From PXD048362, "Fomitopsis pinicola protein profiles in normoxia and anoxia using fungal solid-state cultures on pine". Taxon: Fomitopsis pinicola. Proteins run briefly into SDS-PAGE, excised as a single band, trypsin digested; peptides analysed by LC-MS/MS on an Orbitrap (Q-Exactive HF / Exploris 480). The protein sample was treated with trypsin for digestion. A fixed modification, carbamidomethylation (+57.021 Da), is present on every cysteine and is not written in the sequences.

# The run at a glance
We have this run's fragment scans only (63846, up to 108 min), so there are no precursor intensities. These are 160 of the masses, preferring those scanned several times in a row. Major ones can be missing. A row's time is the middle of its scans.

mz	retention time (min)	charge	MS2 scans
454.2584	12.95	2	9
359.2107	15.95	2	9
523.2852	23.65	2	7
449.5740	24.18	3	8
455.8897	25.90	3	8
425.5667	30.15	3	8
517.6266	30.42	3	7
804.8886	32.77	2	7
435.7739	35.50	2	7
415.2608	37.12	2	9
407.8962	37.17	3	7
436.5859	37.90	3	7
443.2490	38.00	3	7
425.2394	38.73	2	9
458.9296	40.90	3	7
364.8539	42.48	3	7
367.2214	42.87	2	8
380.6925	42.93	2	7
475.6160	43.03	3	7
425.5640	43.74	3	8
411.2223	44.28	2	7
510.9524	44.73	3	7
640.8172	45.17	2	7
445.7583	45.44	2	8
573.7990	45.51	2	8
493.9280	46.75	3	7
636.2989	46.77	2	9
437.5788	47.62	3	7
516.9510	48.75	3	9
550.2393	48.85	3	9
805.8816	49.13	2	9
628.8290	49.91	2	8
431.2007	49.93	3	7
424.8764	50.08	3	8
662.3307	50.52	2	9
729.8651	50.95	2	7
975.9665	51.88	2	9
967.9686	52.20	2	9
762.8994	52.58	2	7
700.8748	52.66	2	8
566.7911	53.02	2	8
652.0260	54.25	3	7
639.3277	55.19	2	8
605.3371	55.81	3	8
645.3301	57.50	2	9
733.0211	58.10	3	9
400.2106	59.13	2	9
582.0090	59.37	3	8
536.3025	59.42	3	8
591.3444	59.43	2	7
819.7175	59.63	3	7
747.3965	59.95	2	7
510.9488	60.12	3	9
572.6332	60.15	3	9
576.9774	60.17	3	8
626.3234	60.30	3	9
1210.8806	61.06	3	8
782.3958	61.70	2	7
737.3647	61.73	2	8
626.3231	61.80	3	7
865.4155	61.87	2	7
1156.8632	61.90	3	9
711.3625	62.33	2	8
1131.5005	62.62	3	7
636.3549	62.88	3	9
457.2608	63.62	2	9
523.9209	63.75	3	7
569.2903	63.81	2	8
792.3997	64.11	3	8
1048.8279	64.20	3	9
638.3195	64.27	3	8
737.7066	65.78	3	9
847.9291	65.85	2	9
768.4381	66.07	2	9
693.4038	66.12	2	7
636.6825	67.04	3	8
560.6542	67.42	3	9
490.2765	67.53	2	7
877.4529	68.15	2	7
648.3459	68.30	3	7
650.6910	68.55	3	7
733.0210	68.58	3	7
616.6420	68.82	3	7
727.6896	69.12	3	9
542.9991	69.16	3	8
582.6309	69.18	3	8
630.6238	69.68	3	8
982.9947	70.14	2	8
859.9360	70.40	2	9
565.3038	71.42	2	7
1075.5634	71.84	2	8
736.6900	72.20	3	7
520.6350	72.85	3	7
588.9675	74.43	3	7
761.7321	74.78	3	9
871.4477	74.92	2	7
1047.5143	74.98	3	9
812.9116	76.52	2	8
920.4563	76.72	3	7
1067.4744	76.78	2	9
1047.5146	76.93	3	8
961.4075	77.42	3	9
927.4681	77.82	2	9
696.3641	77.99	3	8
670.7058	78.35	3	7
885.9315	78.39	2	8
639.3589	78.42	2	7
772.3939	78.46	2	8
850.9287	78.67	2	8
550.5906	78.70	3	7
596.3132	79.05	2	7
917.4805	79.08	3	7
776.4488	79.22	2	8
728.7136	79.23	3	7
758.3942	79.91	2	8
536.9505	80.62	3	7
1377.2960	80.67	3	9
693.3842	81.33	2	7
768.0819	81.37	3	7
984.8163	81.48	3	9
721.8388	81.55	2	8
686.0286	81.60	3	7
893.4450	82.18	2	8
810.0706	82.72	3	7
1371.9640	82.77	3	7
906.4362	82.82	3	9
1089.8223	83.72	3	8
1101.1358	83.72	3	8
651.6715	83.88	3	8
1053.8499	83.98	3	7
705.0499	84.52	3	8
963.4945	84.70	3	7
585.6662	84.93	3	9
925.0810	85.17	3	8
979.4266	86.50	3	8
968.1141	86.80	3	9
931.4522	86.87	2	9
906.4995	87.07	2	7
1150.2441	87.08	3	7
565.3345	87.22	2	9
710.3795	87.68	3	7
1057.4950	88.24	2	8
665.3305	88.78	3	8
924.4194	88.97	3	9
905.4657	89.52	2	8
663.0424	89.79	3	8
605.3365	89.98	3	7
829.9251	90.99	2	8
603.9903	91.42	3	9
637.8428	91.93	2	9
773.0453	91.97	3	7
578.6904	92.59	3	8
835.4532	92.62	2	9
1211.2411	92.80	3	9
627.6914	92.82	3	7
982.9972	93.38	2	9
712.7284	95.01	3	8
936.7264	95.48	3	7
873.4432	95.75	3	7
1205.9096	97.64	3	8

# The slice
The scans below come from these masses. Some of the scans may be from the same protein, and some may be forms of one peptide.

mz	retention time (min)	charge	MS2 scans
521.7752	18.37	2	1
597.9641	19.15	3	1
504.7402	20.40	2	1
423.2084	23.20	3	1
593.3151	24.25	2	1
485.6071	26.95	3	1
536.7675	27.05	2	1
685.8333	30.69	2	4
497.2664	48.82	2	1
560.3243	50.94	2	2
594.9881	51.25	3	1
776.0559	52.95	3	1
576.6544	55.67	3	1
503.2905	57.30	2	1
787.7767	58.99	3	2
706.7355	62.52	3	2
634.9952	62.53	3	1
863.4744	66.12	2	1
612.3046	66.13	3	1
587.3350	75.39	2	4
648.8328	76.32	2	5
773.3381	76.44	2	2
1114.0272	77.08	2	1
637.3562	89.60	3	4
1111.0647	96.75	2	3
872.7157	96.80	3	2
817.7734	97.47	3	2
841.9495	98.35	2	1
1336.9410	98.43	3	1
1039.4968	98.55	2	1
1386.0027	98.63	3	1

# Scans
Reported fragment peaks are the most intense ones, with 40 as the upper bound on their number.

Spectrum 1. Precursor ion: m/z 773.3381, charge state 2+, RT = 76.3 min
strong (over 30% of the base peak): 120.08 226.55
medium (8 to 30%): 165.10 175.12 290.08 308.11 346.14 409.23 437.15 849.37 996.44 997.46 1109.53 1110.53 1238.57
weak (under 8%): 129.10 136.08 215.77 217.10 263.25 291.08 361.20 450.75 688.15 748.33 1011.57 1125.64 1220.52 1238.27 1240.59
Rank 1: FCELFTEEEWR 0.99
From: Phosphoglycerate mutase-like protein (FOMPIDRAFT_1046469, S8G0X2, Fomitopsis schrenkii)
Peak assignments: 120.08: immonium F | 175.12: y_1 | 308.11: b_2 | 361.20: y_2 | 437.15: b_3 | 748.33: y_5 | 849.37: y_6 | 996.44: y_7 | 1109.53: y_8 | 1110.53: y_8 13C | 1238.57: y_9

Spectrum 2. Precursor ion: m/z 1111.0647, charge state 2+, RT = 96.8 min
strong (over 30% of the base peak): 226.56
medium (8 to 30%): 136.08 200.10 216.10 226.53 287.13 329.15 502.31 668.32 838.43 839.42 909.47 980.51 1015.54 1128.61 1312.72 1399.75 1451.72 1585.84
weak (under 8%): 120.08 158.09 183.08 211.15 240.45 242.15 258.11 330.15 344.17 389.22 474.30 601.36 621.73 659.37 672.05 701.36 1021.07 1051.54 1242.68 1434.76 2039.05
Rank 1: TNAATTDFSAILPEDLEATLK 0.90
From: Nucleolar protein 58 (FOMPIDRAFT_1159146, S8FXZ5, Fomitopsis schrenkii)
Peak assignments: 120.08: immonium F | 216.10: b_2 | 287.13: b_3 | 1015.54: y_9 | 1051.54: y_20-H2O 2+ | 1128.61: y_10 | 1312.72: y_12 | 1399.75: y_13

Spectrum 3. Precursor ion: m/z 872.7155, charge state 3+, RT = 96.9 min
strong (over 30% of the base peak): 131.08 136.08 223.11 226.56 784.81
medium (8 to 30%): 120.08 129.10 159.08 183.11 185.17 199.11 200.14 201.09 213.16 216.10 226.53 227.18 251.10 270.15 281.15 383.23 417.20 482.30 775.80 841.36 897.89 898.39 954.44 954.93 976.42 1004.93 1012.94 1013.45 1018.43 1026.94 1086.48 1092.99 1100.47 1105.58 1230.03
Rank 1: no confident match

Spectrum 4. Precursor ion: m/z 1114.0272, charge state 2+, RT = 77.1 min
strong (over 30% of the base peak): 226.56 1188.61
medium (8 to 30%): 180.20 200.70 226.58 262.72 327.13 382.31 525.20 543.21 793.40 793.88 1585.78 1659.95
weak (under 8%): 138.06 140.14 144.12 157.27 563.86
Rank 1: (pyro)-QSQTDVPYHPTYTGTVFFR 0.60
From: Integral membrane protein (FOMPIDRAFT_1059714, S8FTM1, Fomitopsis schrenkii), if the peptide is right
Peak assignments: 327.13: b_3 | 525.20: b_5-H2O | 543.21: b_5 | 793.40: y_13 2+ | 1188.61: y_10 | 1585.78: y_13

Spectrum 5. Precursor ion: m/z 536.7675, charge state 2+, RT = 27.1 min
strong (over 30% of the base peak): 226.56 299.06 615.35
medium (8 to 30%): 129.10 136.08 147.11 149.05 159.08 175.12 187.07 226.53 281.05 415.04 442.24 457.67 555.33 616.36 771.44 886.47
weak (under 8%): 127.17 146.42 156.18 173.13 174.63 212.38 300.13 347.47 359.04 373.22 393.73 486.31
Rank 1: GEDGVEITPR 0.99
From: Cytochrome P450 (FOMPIDRAFT_48847, S8F4S6, Fomitopsis schrenkii)
Peak assignments: 159.08: a_2 | 175.12: y_1 | 187.07: b_2 | 373.22: y_3 | 486.31: y_4 | 615.35: y_5 | 771.44: y_7 | 886.47: y_8

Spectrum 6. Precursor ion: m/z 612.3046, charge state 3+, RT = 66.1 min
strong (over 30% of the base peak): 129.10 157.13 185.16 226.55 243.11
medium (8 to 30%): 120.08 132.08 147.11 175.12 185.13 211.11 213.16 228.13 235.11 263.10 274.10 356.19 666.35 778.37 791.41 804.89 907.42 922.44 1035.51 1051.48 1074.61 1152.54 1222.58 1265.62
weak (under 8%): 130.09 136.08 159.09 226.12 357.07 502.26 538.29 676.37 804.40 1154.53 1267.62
Rank 1: VQSADLWKEFETPER 0.90
From: Nucleolar protein 58 (FOMPIDRAFT_1159146, S8FXZ5, Fomitopsis schrenkii)
Peak assignments: 120.08: immonium F | 159.09: immonium W | 175.12: y_1 | 211.11: b_2-NH3 | 228.13: b_2 | 502.26: y_4 | 778.37: y_6 | 804.40: y_13 2+ | 804.89: y_13 2+ 13C | 907.42: y_7 | 1035.51: y_8

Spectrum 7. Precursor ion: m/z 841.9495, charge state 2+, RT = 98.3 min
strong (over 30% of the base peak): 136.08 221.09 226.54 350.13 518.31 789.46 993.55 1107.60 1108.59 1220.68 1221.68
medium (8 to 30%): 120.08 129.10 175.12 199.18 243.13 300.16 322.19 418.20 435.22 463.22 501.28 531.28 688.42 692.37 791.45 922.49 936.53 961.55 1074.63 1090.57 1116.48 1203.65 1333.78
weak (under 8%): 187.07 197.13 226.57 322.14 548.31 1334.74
Rank 1: YGELLNGFTGLPVFR 0.99
From: Phosphoglycerate mutase-like protein (FOMPIDRAFT_1046469, S8G0X2, Fomitopsis schrenkii)
Peak assignments: 120.08: immonium F | 136.08: immonium Y | 175.12: y_1 | 187.07: GE internal | 197.13: PV internal | 221.09: b_2 | 243.13: EL internal | 300.16: GEL internal | 322.14: a_3 | 322.19: y_2 | 350.13: b_3 | 435.22: a_4 | 463.22: b_4 | 501.28: y_4-NH3 | 518.31: y_4 | 688.42: y_6 | 789.46: y_7 | 936.53: y_8 | 993.55: y_9 | 1090.57: y_10-NH3 | 1107.60: y_10 | 1108.59: y_10 13C | 1203.65: y_11-NH3 | 1220.68: y_11 | 1221.68: y_11 13C

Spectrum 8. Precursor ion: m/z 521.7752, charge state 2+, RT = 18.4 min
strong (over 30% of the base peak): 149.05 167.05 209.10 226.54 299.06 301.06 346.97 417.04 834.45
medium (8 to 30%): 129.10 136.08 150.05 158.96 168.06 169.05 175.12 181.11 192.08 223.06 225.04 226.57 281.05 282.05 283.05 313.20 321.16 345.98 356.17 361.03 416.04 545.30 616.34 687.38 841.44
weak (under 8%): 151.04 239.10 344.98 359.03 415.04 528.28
Rank 1: AHFAAPSSVR 0.99
From: KOW domain-containing protein (FOMPIDRAFT_1154752, S8G7B9, Fomitopsis schrenkii)
Peak assignments: 175.12: y_1 | 181.11: a_2 | 209.10: b_2 | 356.17: b_3 | 528.28: y_5-NH3 | 545.30: y_5 | 616.34: y_6 | 687.38: y_7 | 834.45: y_8

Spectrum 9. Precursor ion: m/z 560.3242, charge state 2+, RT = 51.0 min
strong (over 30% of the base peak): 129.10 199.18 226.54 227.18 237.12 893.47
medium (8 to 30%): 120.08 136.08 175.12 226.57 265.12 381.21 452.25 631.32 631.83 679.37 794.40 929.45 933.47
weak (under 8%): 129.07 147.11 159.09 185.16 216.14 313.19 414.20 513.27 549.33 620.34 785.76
Rank 1: IIVDNLAYAK 0.99
From: Nucleolar protein 58 (FOMPIDRAFT_1159146, S8FXZ5, Fomitopsis schrenkii)
Peak assignments: 129.10: y_1-H2O | 136.08: immonium Y | 147.11: y_1 | 199.18: a_2 | 227.18: b_2 | 381.21: y_3 | 414.20: DNLA internal | 452.25: y_4 | 679.37: y_6 | 794.40: y_7 | 893.47: y_8

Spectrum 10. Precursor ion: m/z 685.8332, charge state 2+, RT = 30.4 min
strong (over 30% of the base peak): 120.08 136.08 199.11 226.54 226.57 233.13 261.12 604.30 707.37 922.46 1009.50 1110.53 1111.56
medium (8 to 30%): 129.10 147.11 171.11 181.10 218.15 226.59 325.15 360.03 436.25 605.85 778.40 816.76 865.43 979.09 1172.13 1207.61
Rank 1: YPTSGSAPSSFAAK 0.99
From: Phosphoglycerate mutase-like protein (FOMPIDRAFT_1046469, S8G0X2, Fomitopsis schrenkii)
Peak assignments: 120.08: immonium F | 129.10: y_1-H2O | 136.08: immonium Y | 147.11: y_1 | 171.11: PT-CO internal | 181.10: PT-H2O internal | 199.11: PT internal | 218.15: y_2 | 233.13: a_2 | 261.12: b_2 | 436.25: y_4 | 604.30: y_13 2+ | 707.37: y_7 | 778.40: y_8 | 865.43: y_9 | 922.46: y_10 | 1009.50: y_11 | 1110.53: y_12 | 1207.61: y_13

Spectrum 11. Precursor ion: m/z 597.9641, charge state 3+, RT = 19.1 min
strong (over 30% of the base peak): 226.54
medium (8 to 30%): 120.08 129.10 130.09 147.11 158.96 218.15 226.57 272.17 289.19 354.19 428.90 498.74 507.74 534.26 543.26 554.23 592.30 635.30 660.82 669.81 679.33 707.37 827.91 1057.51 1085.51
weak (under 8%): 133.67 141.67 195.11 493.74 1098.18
Compared with scan 10, this peptide measures about 421.22 Da heavier. Shared peaks include scan 10's y_1, y_2 and y_7.
Rank 1: HGARYPTSGSAPSSFAAK 0.90
From: Phosphoglycerate mutase-like protein (FOMPIDRAFT_1046469, S8G0X2, Fomitopsis schrenkii)
Peak assignments: 120.08: immonium F | 129.10: y_1-H2O | 130.09: y_1-NH3 | 147.11: y_1 | 218.15: y_2 | 289.19: y_3 | 354.19: y_7 2+ | 498.74: b_10-H2O 2+ | 507.74: b_10 2+ | 534.26: b_11-H2O 2+ | 543.26: b_11 2+ | 592.30: parent-NH3 3+ | 635.30: b_13 2+ | 669.81: b_14-H2O 2+ | 707.37: y_7 | 827.91: y_17 2+ | 1085.51: b_11

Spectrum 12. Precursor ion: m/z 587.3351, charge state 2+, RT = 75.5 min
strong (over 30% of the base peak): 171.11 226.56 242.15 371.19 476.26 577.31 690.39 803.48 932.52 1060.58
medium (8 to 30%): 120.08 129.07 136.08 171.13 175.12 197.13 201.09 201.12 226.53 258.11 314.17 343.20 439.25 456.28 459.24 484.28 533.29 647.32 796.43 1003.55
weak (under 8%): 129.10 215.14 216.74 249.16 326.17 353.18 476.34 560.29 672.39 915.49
Rank 1: LGAELLTPFGR 0.85; LGAEILTPFGR 0.15
I/L variants: identical fragment masses.
From: Phosphoglycerate mutase-like protein (FOMPIDRAFT_1046469, S8G0X2, Fomitopsis schrenkii)
Peak assignments (top candidate): 120.08: immonium F | 129.07: GA internal | 171.11: b_2 | 175.12: y_1 | 197.13: LT-H2O internal | 201.09: AE internal | 215.14: LT internal | 242.15: b_3 | 258.11: GAE internal | 314.17: AEL internal | 343.20: a_4 | 353.18: b_4-H2O | 371.19: b_4 | 456.28: a_5 | 459.24: y_4-NH3 | 476.26: y_4 | 484.28: b_5 | 560.29: y_5-NH3 | 577.31: y_5 | 672.39: y_6-H2O | 690.39: y_6 | 803.48: y_7 | 915.49: y_8-NH3 | 932.52: y_8 | 1003.55: y_9 | 1060.58: y_10

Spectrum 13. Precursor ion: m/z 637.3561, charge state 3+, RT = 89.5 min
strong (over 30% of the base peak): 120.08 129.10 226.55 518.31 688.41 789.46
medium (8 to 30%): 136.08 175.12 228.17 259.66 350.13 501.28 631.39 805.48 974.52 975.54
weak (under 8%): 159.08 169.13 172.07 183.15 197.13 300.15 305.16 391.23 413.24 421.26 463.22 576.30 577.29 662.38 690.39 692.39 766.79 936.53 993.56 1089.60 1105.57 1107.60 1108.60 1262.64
Relative to scan 7, this peptide measures about 227.16 Da heavier. Recurring here: that scan's y_1, y_4, y_6, y_7, y_8, y_9 and y_10. Shifted by that mass: scan 7's b_3 to 577.29 (b_5 here), b_4 to 690.39 (b_6 here).
Rank 1: VKYGELLNGFTGLPVFR 0.99
From: Phosphoglycerate mutase-like protein (FOMPIDRAFT_1046469, S8G0X2, Fomitopsis schrenkii)
Peak assignments: 120.08: immonium F | 136.08: immonium Y | 159.08: TG internal | 169.13: PV-CO internal | 172.07: NG internal | 175.12: y_1 | 197.13: PV internal | 228.17: b_2 | 259.66: y_4 2+ | 300.15: GEL internal | 305.16: y_2-NH3 | 350.13: YGE internal | 391.23: b_3 | 413.24: GELL internal | 421.26: y_3 | 463.22: YGEL internal | 501.28: y_4-NH3 | 518.31: y_4 | 577.29: b_5 | 631.39: y_5 | 688.41: y_6 | 690.39: b_6 | 789.46: y_7 | 936.53: y_8 | 974.52: b_9 | 975.54: y_9-H2O | 993.56: y_9 | 1089.60: y_10-H2O | 1107.60: y_10 | 1108.60: y_10 13C | 1262.64: b_12-NH3

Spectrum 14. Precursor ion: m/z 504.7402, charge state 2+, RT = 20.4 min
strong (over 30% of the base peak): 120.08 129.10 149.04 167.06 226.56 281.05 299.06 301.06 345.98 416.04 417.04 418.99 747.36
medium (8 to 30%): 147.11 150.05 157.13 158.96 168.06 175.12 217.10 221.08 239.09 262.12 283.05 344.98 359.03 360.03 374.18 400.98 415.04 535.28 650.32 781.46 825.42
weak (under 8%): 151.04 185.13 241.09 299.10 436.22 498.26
Rank 1: FNPDVSSSR 0.99
From: KOW domain-containing protein (FOMPIDRAFT_1154752, S8G7B9, Fomitopsis schrenkii)
Peak assignments: 120.08: immonium F | 175.12: y_1 | 262.12: b_2 | 374.18: y_7 2+ | 436.22: y_4 | 535.28: y_5 | 650.32: y_6 | 747.36: y_7

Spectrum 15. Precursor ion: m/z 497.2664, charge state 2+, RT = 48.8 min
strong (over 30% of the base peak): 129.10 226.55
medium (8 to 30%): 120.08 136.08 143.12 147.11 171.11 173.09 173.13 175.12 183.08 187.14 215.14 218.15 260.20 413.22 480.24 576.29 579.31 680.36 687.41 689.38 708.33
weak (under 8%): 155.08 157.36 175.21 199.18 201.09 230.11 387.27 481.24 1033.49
Rank 1: EALTVFDAK 0.99
From: Nucleolar protein 58 (FOMPIDRAFT_1159146, S8FXZ5, Fomitopsis schrenkii)
Peak assignments: 120.08: immonium F | 129.10: y_1-H2O | 147.11: y_1 | 173.09: a_2 | 183.08: b_2-H2O | 201.09: b_2 | 218.15: y_2 | 480.24: y_4 | 579.31: y_5 | 680.36: y_6
Probably co-isolated: RQQYLLATQLVR/3 at m/z 496.96, with 175.12: y_1 | 387.27: y_3 | 413.22: b_3 | 576.29: b_4 | 689.38: b_5

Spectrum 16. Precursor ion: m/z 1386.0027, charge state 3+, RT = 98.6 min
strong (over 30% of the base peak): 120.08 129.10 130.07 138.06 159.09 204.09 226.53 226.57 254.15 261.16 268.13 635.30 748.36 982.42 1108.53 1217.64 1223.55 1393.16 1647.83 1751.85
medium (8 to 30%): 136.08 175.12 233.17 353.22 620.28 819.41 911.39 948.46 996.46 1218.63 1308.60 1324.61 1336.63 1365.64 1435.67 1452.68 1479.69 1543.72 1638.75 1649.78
Rank 1: FLLNDGVVPLTGISHCETPDPNGLCLLDNFVQGMQER 0.60
From: Phosphoglycerate mutase-like protein (FOMPIDRAFT_1046469, S8G0X2, Fomitopsis schrenkii), if the peptide is right
Peak assignments: 120.08: immonium F | 175.12: y_1 | 233.17: a_2 | 261.16: b_2 | 620.28: y_5 | 1108.53: y_9 | 1223.55: y_10 | 1336.63: y_11 | 1649.78: y_29 2+

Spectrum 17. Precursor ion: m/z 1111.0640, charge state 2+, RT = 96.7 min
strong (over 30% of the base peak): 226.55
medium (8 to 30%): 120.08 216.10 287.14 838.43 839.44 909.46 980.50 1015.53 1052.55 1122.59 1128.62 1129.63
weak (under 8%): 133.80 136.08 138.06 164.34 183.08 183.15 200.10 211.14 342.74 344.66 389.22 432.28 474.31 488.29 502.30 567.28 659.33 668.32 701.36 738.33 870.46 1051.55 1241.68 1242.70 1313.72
The same precursor as scan 2 and at about the same time. The peaks in common include that scan's b_2, b_3, y_9 and y_10.
Rank 1: TNAATTDFSAILPEDLEATLK 0.90
From: Nucleolar protein 58 (FOMPIDRAFT_1159146, S8FXZ5, Fomitopsis schrenkii)
Peak assignments: 120.08: immonium F | 216.10: b_2 | 287.14: b_3 | 432.28: y_4 | 1015.53: y_9 | 1051.55: y_20-H2O 2+ | 1128.62: y_10 | 1129.63: y_10 13C | 1241.68: y_11

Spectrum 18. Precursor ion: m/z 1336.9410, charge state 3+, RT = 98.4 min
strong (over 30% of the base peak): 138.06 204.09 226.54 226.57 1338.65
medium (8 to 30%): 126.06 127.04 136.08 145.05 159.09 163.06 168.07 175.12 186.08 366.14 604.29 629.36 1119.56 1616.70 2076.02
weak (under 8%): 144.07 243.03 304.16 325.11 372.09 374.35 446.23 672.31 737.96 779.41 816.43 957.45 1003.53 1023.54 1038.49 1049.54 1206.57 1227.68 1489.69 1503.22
Rank 1: no reliable match

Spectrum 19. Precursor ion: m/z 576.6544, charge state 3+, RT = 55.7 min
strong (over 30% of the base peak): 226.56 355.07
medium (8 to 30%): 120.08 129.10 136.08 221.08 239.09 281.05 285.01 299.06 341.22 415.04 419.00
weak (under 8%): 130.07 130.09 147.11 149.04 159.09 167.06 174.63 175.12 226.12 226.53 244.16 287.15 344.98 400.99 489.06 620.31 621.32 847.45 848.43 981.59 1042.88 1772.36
Rank 1: YGLIYHASLIGQAPPK 0.85
From: Nucleolar protein 58 (FOMPIDRAFT_1159146, S8FXZ5, Fomitopsis schrenkii)
Peak assignments: 129.10: y_1-H2O | 130.09: y_1-NH3 | 136.08: immonium Y | 147.11: y_1 | 244.16: y_2 | 341.22: y_3 | 981.59: y_10

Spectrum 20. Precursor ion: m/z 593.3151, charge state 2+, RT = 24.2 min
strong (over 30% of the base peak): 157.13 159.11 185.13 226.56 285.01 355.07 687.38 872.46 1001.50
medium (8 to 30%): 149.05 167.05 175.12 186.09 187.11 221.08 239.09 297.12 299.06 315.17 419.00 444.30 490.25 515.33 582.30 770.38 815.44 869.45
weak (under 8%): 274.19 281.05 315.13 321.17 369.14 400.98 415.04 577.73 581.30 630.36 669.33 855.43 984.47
Rank 1: ALEGQGDAAVVR 0.99
From: Nucleolar protein 58 (FOMPIDRAFT_1159146, S8FXZ5, Fomitopsis schrenkii)
Peak assignments: 157.13: a_2 | 175.12: y_1 | 185.13: b_2 | 186.09: GQ internal | 274.19: y_2 | 444.30: y_4 | 515.33: y_5 | 630.36: y_6 | 687.38: y_7 | 815.44: y_8 | 855.43: y_9-NH3 | 872.46: y_9 | 984.47: y_10-NH3 | 1001.50: y_10

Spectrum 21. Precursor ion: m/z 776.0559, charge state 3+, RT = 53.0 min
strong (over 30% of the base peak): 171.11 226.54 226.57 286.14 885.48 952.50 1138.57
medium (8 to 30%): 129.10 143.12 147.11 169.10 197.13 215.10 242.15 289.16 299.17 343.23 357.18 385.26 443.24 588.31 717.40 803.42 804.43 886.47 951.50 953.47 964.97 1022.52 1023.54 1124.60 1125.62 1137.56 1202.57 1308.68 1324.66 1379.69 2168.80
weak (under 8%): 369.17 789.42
Rank 1: VDALSDADSKAEPAAPSIGLENR 0.90
From: Nucleolar protein 58 (FOMPIDRAFT_1159146, S8FXZ5, Fomitopsis schrenkii)
Peak assignments: 215.10: b_2 | 286.14: b_3 | 289.16: y_2 | 357.18: LEN internal | 443.24: y_8 2+ | 588.31: y_5 | 885.48: y_8 | 1124.60: y_11 | 1202.57: b_12 | 1324.66: y_13

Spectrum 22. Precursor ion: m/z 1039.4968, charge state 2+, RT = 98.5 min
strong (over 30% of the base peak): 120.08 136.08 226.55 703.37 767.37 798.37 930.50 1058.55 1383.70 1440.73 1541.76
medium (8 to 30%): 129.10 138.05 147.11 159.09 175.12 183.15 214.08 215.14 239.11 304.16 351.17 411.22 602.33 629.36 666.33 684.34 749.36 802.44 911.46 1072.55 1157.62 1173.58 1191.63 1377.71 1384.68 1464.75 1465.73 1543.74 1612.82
Rank 1: SSGFSATGPLDFLNSWTYK 0.99
From: Phosphoglycerate mutase-like protein (FOMPIDRAFT_1046469, S8G0X2, Fomitopsis schrenkii)
Peak assignments: 120.08: immonium F | 129.10: y_1-H2O | 136.08: immonium Y | 147.11: y_1 | 159.09: immonium W | 214.08: b_3-H2O | 411.22: y_3 | 666.33: y_5-H2O | 684.34: y_5 | 798.37: y_6 | 911.46: y_7 | 1173.58: y_9 | 1383.70: y_11 | 1440.73: y_12 | 1541.76: y_13 | 1612.82: y_14

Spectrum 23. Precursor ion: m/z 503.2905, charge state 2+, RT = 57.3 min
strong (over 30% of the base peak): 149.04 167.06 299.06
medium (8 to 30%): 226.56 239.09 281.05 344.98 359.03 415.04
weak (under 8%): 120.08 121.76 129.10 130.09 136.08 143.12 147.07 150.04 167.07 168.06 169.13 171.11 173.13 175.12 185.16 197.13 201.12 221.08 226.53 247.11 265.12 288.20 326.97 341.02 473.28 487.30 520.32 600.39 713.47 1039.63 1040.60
Rank 1: EYLLAQIR 0.85
From: Xylanolytic transcriptional activator regulatory domain-containing protein (FOMPIDRAFT_63796, S8DK21, Fomitopsis schrenkii)
Peak assignments: 136.08: immonium Y | 175.12: y_1 | 265.12: a_2 | 288.20: y_2 | 487.30: y_4 | 600.39: y_5 | 713.47: y_6

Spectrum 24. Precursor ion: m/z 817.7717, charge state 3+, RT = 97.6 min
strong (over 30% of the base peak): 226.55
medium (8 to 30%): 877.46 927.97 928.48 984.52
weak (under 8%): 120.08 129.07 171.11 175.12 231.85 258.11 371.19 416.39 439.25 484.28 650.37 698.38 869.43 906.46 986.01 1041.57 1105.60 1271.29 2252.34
Relative to scan 12, the neutral mass is about 1277.64 Da heavier. The peaks in common include that scan's b_2, b_4, b_5 and y_1.
Rank 1: LGAELLTPFGREQLFELGTGFR 0.90
From: Phosphoglycerate mutase-like protein (FOMPIDRAFT_1046469, S8G0X2, Fomitopsis schrenkii)
Peak assignments: 120.08: immonium F | 171.11: b_2 | 175.12: y_1 | 258.11: GAE internal | 371.19: b_4 | 484.28: b_5 | 650.37: y_6 | 698.38: b_13-NH3 2+ | 877.46: y_15 2+ | 927.97: y_16 2+ | 984.52: y_17 2+ | 1105.60: y_19 2+

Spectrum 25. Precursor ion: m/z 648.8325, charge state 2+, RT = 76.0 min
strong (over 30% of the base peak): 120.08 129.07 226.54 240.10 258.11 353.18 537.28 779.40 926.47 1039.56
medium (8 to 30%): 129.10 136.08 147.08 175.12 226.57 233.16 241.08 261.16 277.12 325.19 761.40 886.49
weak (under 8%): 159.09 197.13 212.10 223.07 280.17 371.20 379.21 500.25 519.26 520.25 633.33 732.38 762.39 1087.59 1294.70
Rank 1: EQLFELGTGFR 0.99
From: Phosphoglycerate mutase-like protein (FOMPIDRAFT_1046469, S8G0X2, Fomitopsis schrenkii)
Peak assignments: 120.08: immonium F | 175.12: y_1 | 233.16: LF-CO internal | 240.10: b_2-H2O | 241.08: b_2-NH3 | 258.11: b_2 | 261.16: LF internal | 277.12: FE internal | 353.18: b_3-H2O | 371.20: b_3 | 379.21: y_3 | 500.25: b_4-H2O | 519.26: y_5-H2O | 520.25: y_5-NH3 | 537.28: y_5 | 633.33: y_6-NH3 | 761.40: y_7-H2O | 762.39: y_7-NH3 | 779.40: y_7 | 926.47: y_8 | 1039.56: y_9

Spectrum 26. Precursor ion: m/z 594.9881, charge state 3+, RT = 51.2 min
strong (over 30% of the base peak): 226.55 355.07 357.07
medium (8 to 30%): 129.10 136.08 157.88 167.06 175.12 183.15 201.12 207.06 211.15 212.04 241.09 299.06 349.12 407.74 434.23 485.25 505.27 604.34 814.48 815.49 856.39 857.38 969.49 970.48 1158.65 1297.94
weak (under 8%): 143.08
Rank 1: EGAVHQAYLPIVAASTR 0.90
From: Aminopeptidase P N-terminal domain-containing protein (FOMPIDRAFT_1122645, S8E5N1, Fomitopsis schrenkii)
Peak assignments: 136.08: immonium Y | 175.12: y_1 | 407.74: y_8 2+ | 434.23: y_4 | 485.25: b_9 2+ | 505.27: y_5 | 604.34: y_6 | 814.48: y_8 | 856.39: b_8 | 969.49: b_9

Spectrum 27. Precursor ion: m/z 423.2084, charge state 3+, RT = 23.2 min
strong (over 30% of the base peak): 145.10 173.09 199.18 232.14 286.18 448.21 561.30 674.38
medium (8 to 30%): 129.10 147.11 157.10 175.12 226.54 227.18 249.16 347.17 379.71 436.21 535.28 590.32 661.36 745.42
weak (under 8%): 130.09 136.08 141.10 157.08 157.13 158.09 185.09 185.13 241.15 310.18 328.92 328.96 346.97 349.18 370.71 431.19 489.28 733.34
Relative to scan 14, the neutral mass is about 259.14 Da heavier. The peaks in common include that scan's y_1, y_4 and y_5.
Rank 1: MKFNPDVSSSR 0.90
From: KOW domain-containing protein (FOMPIDRAFT_1154752, S8G7B9, Fomitopsis schrenkii)
Peak assignments: 158.09: y_1-NH3 | 175.12: y_1 | 349.18: y_3 | 436.21: y_4 | 535.28: y_5 | 733.34: b_6
Probably co-isolated: TALITDGR/2 at m/z 423.74, with 173.09: b_2 | 232.14: y_2 | 286.18: b_3 | 347.17: y_3 | 448.21: y_4 | 561.30: y_5 | 674.38: y_6 | 745.42: y_7

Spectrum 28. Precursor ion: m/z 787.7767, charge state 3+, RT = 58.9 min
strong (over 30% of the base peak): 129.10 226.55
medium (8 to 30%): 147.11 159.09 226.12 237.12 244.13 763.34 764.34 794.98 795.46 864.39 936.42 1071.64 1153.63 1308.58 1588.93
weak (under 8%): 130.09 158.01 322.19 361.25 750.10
Rank 1: DKSNGATVPIGIHPSNVVITTIK 0.90
From: KOW domain-containing protein (FOMPIDRAFT_1154752, S8G7B9, Fomitopsis schrenkii)
Peak assignments: 129.10: y_1-H2O | 130.09: y_1-NH3 | 147.11: y_1 | 226.12: b_2-H2O | 244.13: b_2 | 361.25: y_3 | 794.98: y_15 2+ | 1071.64: y_10 | 1153.63: b_12

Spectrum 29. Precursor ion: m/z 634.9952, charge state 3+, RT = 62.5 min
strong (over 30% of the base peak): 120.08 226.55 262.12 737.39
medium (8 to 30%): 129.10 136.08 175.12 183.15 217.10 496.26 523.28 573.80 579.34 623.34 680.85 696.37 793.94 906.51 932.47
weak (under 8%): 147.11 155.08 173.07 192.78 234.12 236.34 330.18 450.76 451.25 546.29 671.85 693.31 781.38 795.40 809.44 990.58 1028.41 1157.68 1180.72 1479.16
Rank 1: ELHNPYAATPLSIASYR 0.90
From: Xylanolytic transcriptional activator regulatory domain-containing protein (FOMPIDRAFT_63796, S8DK21, Fomitopsis schrenkii)
Peak assignments: 136.08: immonium Y | 175.12: y_1 | 496.26: y_4 | 696.37: y_6 | 906.51: y_8

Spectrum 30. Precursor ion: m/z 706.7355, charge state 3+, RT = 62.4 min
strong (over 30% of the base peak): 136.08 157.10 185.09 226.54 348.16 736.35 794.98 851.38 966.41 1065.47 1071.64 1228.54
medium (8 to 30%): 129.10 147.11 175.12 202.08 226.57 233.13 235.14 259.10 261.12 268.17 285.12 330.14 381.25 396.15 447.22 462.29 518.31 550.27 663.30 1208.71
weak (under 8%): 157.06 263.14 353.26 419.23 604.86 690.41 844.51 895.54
Against scan 28, this peptide measures about 243.12 Da lighter. The peaks in common include scan 28's y_1, y_10 and y_15 2+.
Rank 1: SNGATVPIGIHPSNVVITTIK 0.90
From: KOW domain-containing protein (FOMPIDRAFT_1154752, S8G7B9, Fomitopsis schrenkii)
Peak assignments: 129.10: y_1-H2O | 147.11: y_1 | 202.08: b_2 | 259.10: b_3 | 330.14: b_4 | 462.29: y_4 | 604.86: y_11 2+ | 794.98: y_15 2+ | 844.51: y_16 2+ | 1071.64: y_10 | 1208.71: y_11
Probably co-isolated: SPYVDDWNFNR/2 at m/z 706.82, with 175.12: y_1 | 185.09: b_2 | 348.16: b_3 | 447.22: b_4 | 550.27: y_4 | 736.35: y_5 | 851.38: y_6 | 966.41: y_7 | 1065.47: y_8 | 1228.54: y_9

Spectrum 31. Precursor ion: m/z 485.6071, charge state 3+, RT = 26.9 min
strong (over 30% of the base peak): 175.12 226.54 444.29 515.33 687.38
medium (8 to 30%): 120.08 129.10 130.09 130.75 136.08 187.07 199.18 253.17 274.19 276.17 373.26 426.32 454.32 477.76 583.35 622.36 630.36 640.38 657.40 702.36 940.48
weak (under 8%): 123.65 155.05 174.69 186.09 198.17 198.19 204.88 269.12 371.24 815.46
Against scan 20, this peptide measures about 269.18 Da heavier. Recurring here: that scan's y_1, y_2, y_4, y_5, y_6 and y_7. Shifted by that mass: scan 20's b_2 to 454.32 (b_4 here).
Rank 1: LRALEGQGDAAVVR 0.99
From: Nucleolar protein 58 (FOMPIDRAFT_1159146, S8FXZ5, Fomitopsis schrenkii)
Peak assignments: 175.12: y_1 | 186.09: GQ internal | 187.07: EG internal | 253.17: b_2-NH3 | 274.19: y_2 | 373.26: y_3 | 426.32: a_4 | 444.29: y_4 | 454.32: b_4 | 515.33: y_5 | 583.35: b_5 | 630.36: y_6 | 640.38: b_6 | 687.38: y_7 | 940.48: b_9

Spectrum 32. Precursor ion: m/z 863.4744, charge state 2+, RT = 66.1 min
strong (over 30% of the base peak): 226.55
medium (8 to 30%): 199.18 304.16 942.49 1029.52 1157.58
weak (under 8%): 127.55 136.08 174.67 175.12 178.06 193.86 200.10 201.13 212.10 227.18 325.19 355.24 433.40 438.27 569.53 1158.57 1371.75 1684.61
Rank 1: LIQTLQSPEIAIDER 0.99
From: Xylanolytic transcriptional activator regulatory domain-containing protein (FOMPIDRAFT_63796, S8DK21, Fomitopsis schrenkii)
Peak assignments: 175.12: y_1 | 199.18: a_2 | 227.18: b_2 | 304.16: y_2 | 355.24: b_3 | 438.27: b_4-H2O | 942.49: y_8 | 1029.52: y_9 | 1157.58: y_10

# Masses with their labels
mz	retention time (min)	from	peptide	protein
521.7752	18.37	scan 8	AHFAAPSSVR	KOW domain-containing protein (S8G7B9)
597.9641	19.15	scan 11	HGARYPTSGSAPSSFAAK	Phosphoglycerate mutase-like protein (S8G0X2)
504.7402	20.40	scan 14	FNPDVSSSR	KOW domain-containing protein (S8G7B9)
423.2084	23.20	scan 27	MKFNPDVSSSR	KOW domain-containing protein (S8G7B9)
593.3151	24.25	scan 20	ALEGQGDAAVVR	Nucleolar protein 58 (S8FXZ5)
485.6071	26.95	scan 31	LRALEGQGDAAVVR	Nucleolar protein 58 (S8FXZ5)
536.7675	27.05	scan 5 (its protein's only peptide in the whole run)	GEDGVEITPR	Cytochrome P450 (S8F4S6) (rests on one peptide)
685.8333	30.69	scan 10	YPTSGSAPSSFAAK	Phosphoglycerate mutase-like protein (S8G0X2)
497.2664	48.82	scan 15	EALTVFDAK	Nucleolar protein 58 (S8FXZ5)
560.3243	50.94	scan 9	IIVDNLAYAK	Nucleolar protein 58 (S8FXZ5)
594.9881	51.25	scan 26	EGAVHQAYLPIVAASTR	Aminopeptidase P N-terminal domain-containing protein (S8E5N1)
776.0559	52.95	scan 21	VDALSDADSKAEPAAPSIGLENR	Nucleolar protein 58 (S8FXZ5)
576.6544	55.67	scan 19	YGLIYHASLIGQAPPK	Nucleolar protein 58 (S8FXZ5)
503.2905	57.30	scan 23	EYLLAQIR	Xylanolytic transcriptional activator regulatory domain-containing protein (S8DK21)
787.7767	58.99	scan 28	DKSNGATVPIGIHPSNVVITTIK	KOW domain-containing protein (S8G7B9)
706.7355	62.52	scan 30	SNGATVPIGIHPSNVVITTIK	KOW domain-containing protein (S8G7B9)
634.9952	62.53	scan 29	ELHNPYAATPLSIASYR	Xylanolytic transcriptional activator regulatory domain-containing protein (S8DK21)
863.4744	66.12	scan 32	LIQTLQSPEIAIDER	Xylanolytic transcriptional activator regulatory domain-containing protein (S8DK21)
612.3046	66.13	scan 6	VQSADLWKEFETPER	Nucleolar protein 58 (S8FXZ5)
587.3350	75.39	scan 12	LGAELLTPFGR	Phosphoglycerate mutase-like protein (S8G0X2)
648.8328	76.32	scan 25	EQLFELGTGFR	Phosphoglycerate mutase-like protein (S8G0X2)
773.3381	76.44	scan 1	FCELFTEEEWR	Phosphoglycerate mutase-like protein (S8G0X2)
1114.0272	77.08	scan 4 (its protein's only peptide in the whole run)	(pyro)-QSQTDVPYHPTYTGTVFFR (uncertain)	Integral membrane protein (S8FTM1), if the peptide is right (rests on one peptide)
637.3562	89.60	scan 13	VKYGELLNGFTGLPVFR	Phosphoglycerate mutase-like protein (S8G0X2)
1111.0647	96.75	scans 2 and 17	TNAATTDFSAILPEDLEATLK	Nucleolar protein 58 (S8FXZ5)
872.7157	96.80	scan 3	not assigned	-
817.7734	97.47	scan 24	LGAELLTPFGREQLFELGTGFR	Phosphoglycerate mutase-like protein (S8G0X2)
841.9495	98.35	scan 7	YGELLNGFTGLPVFR	Phosphoglycerate mutase-like protein (S8G0X2)
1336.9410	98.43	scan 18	not assigned	-
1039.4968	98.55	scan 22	SSGFSATGPLDFLNSWTYK	Phosphoglycerate mutase-like protein (S8G0X2)
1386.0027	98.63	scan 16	FLLNDGVVPLTGISHCETPDPNGLCLLDNFVQGMQER (uncertain)	Phosphoglycerate mutase-like protein (S8G0X2), if the peptide is right

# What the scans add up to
- Scans 1, 7, 10, 11, 12, 13, 22, 24 and 25: 9 peptides of Phosphoglycerate mutase-like protein (FOMPIDRAFT_1046469, S8G0X2, Fomitopsis schrenkii). These scans cover residues 139-156, 163-220 and 333-343 of its 550 residues. Scan 16 may belong here too.
- Scans 2, 6, 9, 15, 17, 19, 20, 21 and 31: 8 peptides of Nucleolar protein 58 (FOMPIDRAFT_1159146, S8FXZ5, Fomitopsis schrenkii). These scans cover residues 22-36, 87-95, 198-207, 216-236, 339-354, 373-395 and 402-415 of its 570 residues.
- Scans 8, 14, 27, 28 and 30: 5 peptides of KOW domain-containing protein (FOMPIDRAFT_1154752, S8G7B9, Fomitopsis schrenkii). These scans cover residues 1-11, 17-26 and 87-109 of its 137 residues.
- Scans 23, 29 and 32: 3 peptides of Xylanolytic transcriptional activator regulatory domain-containing protein (FOMPIDRAFT_63796, S8DK21, Fomitopsis schrenkii). These scans cover residues 37-44, 56-72 and 592-606 of its 781 residues.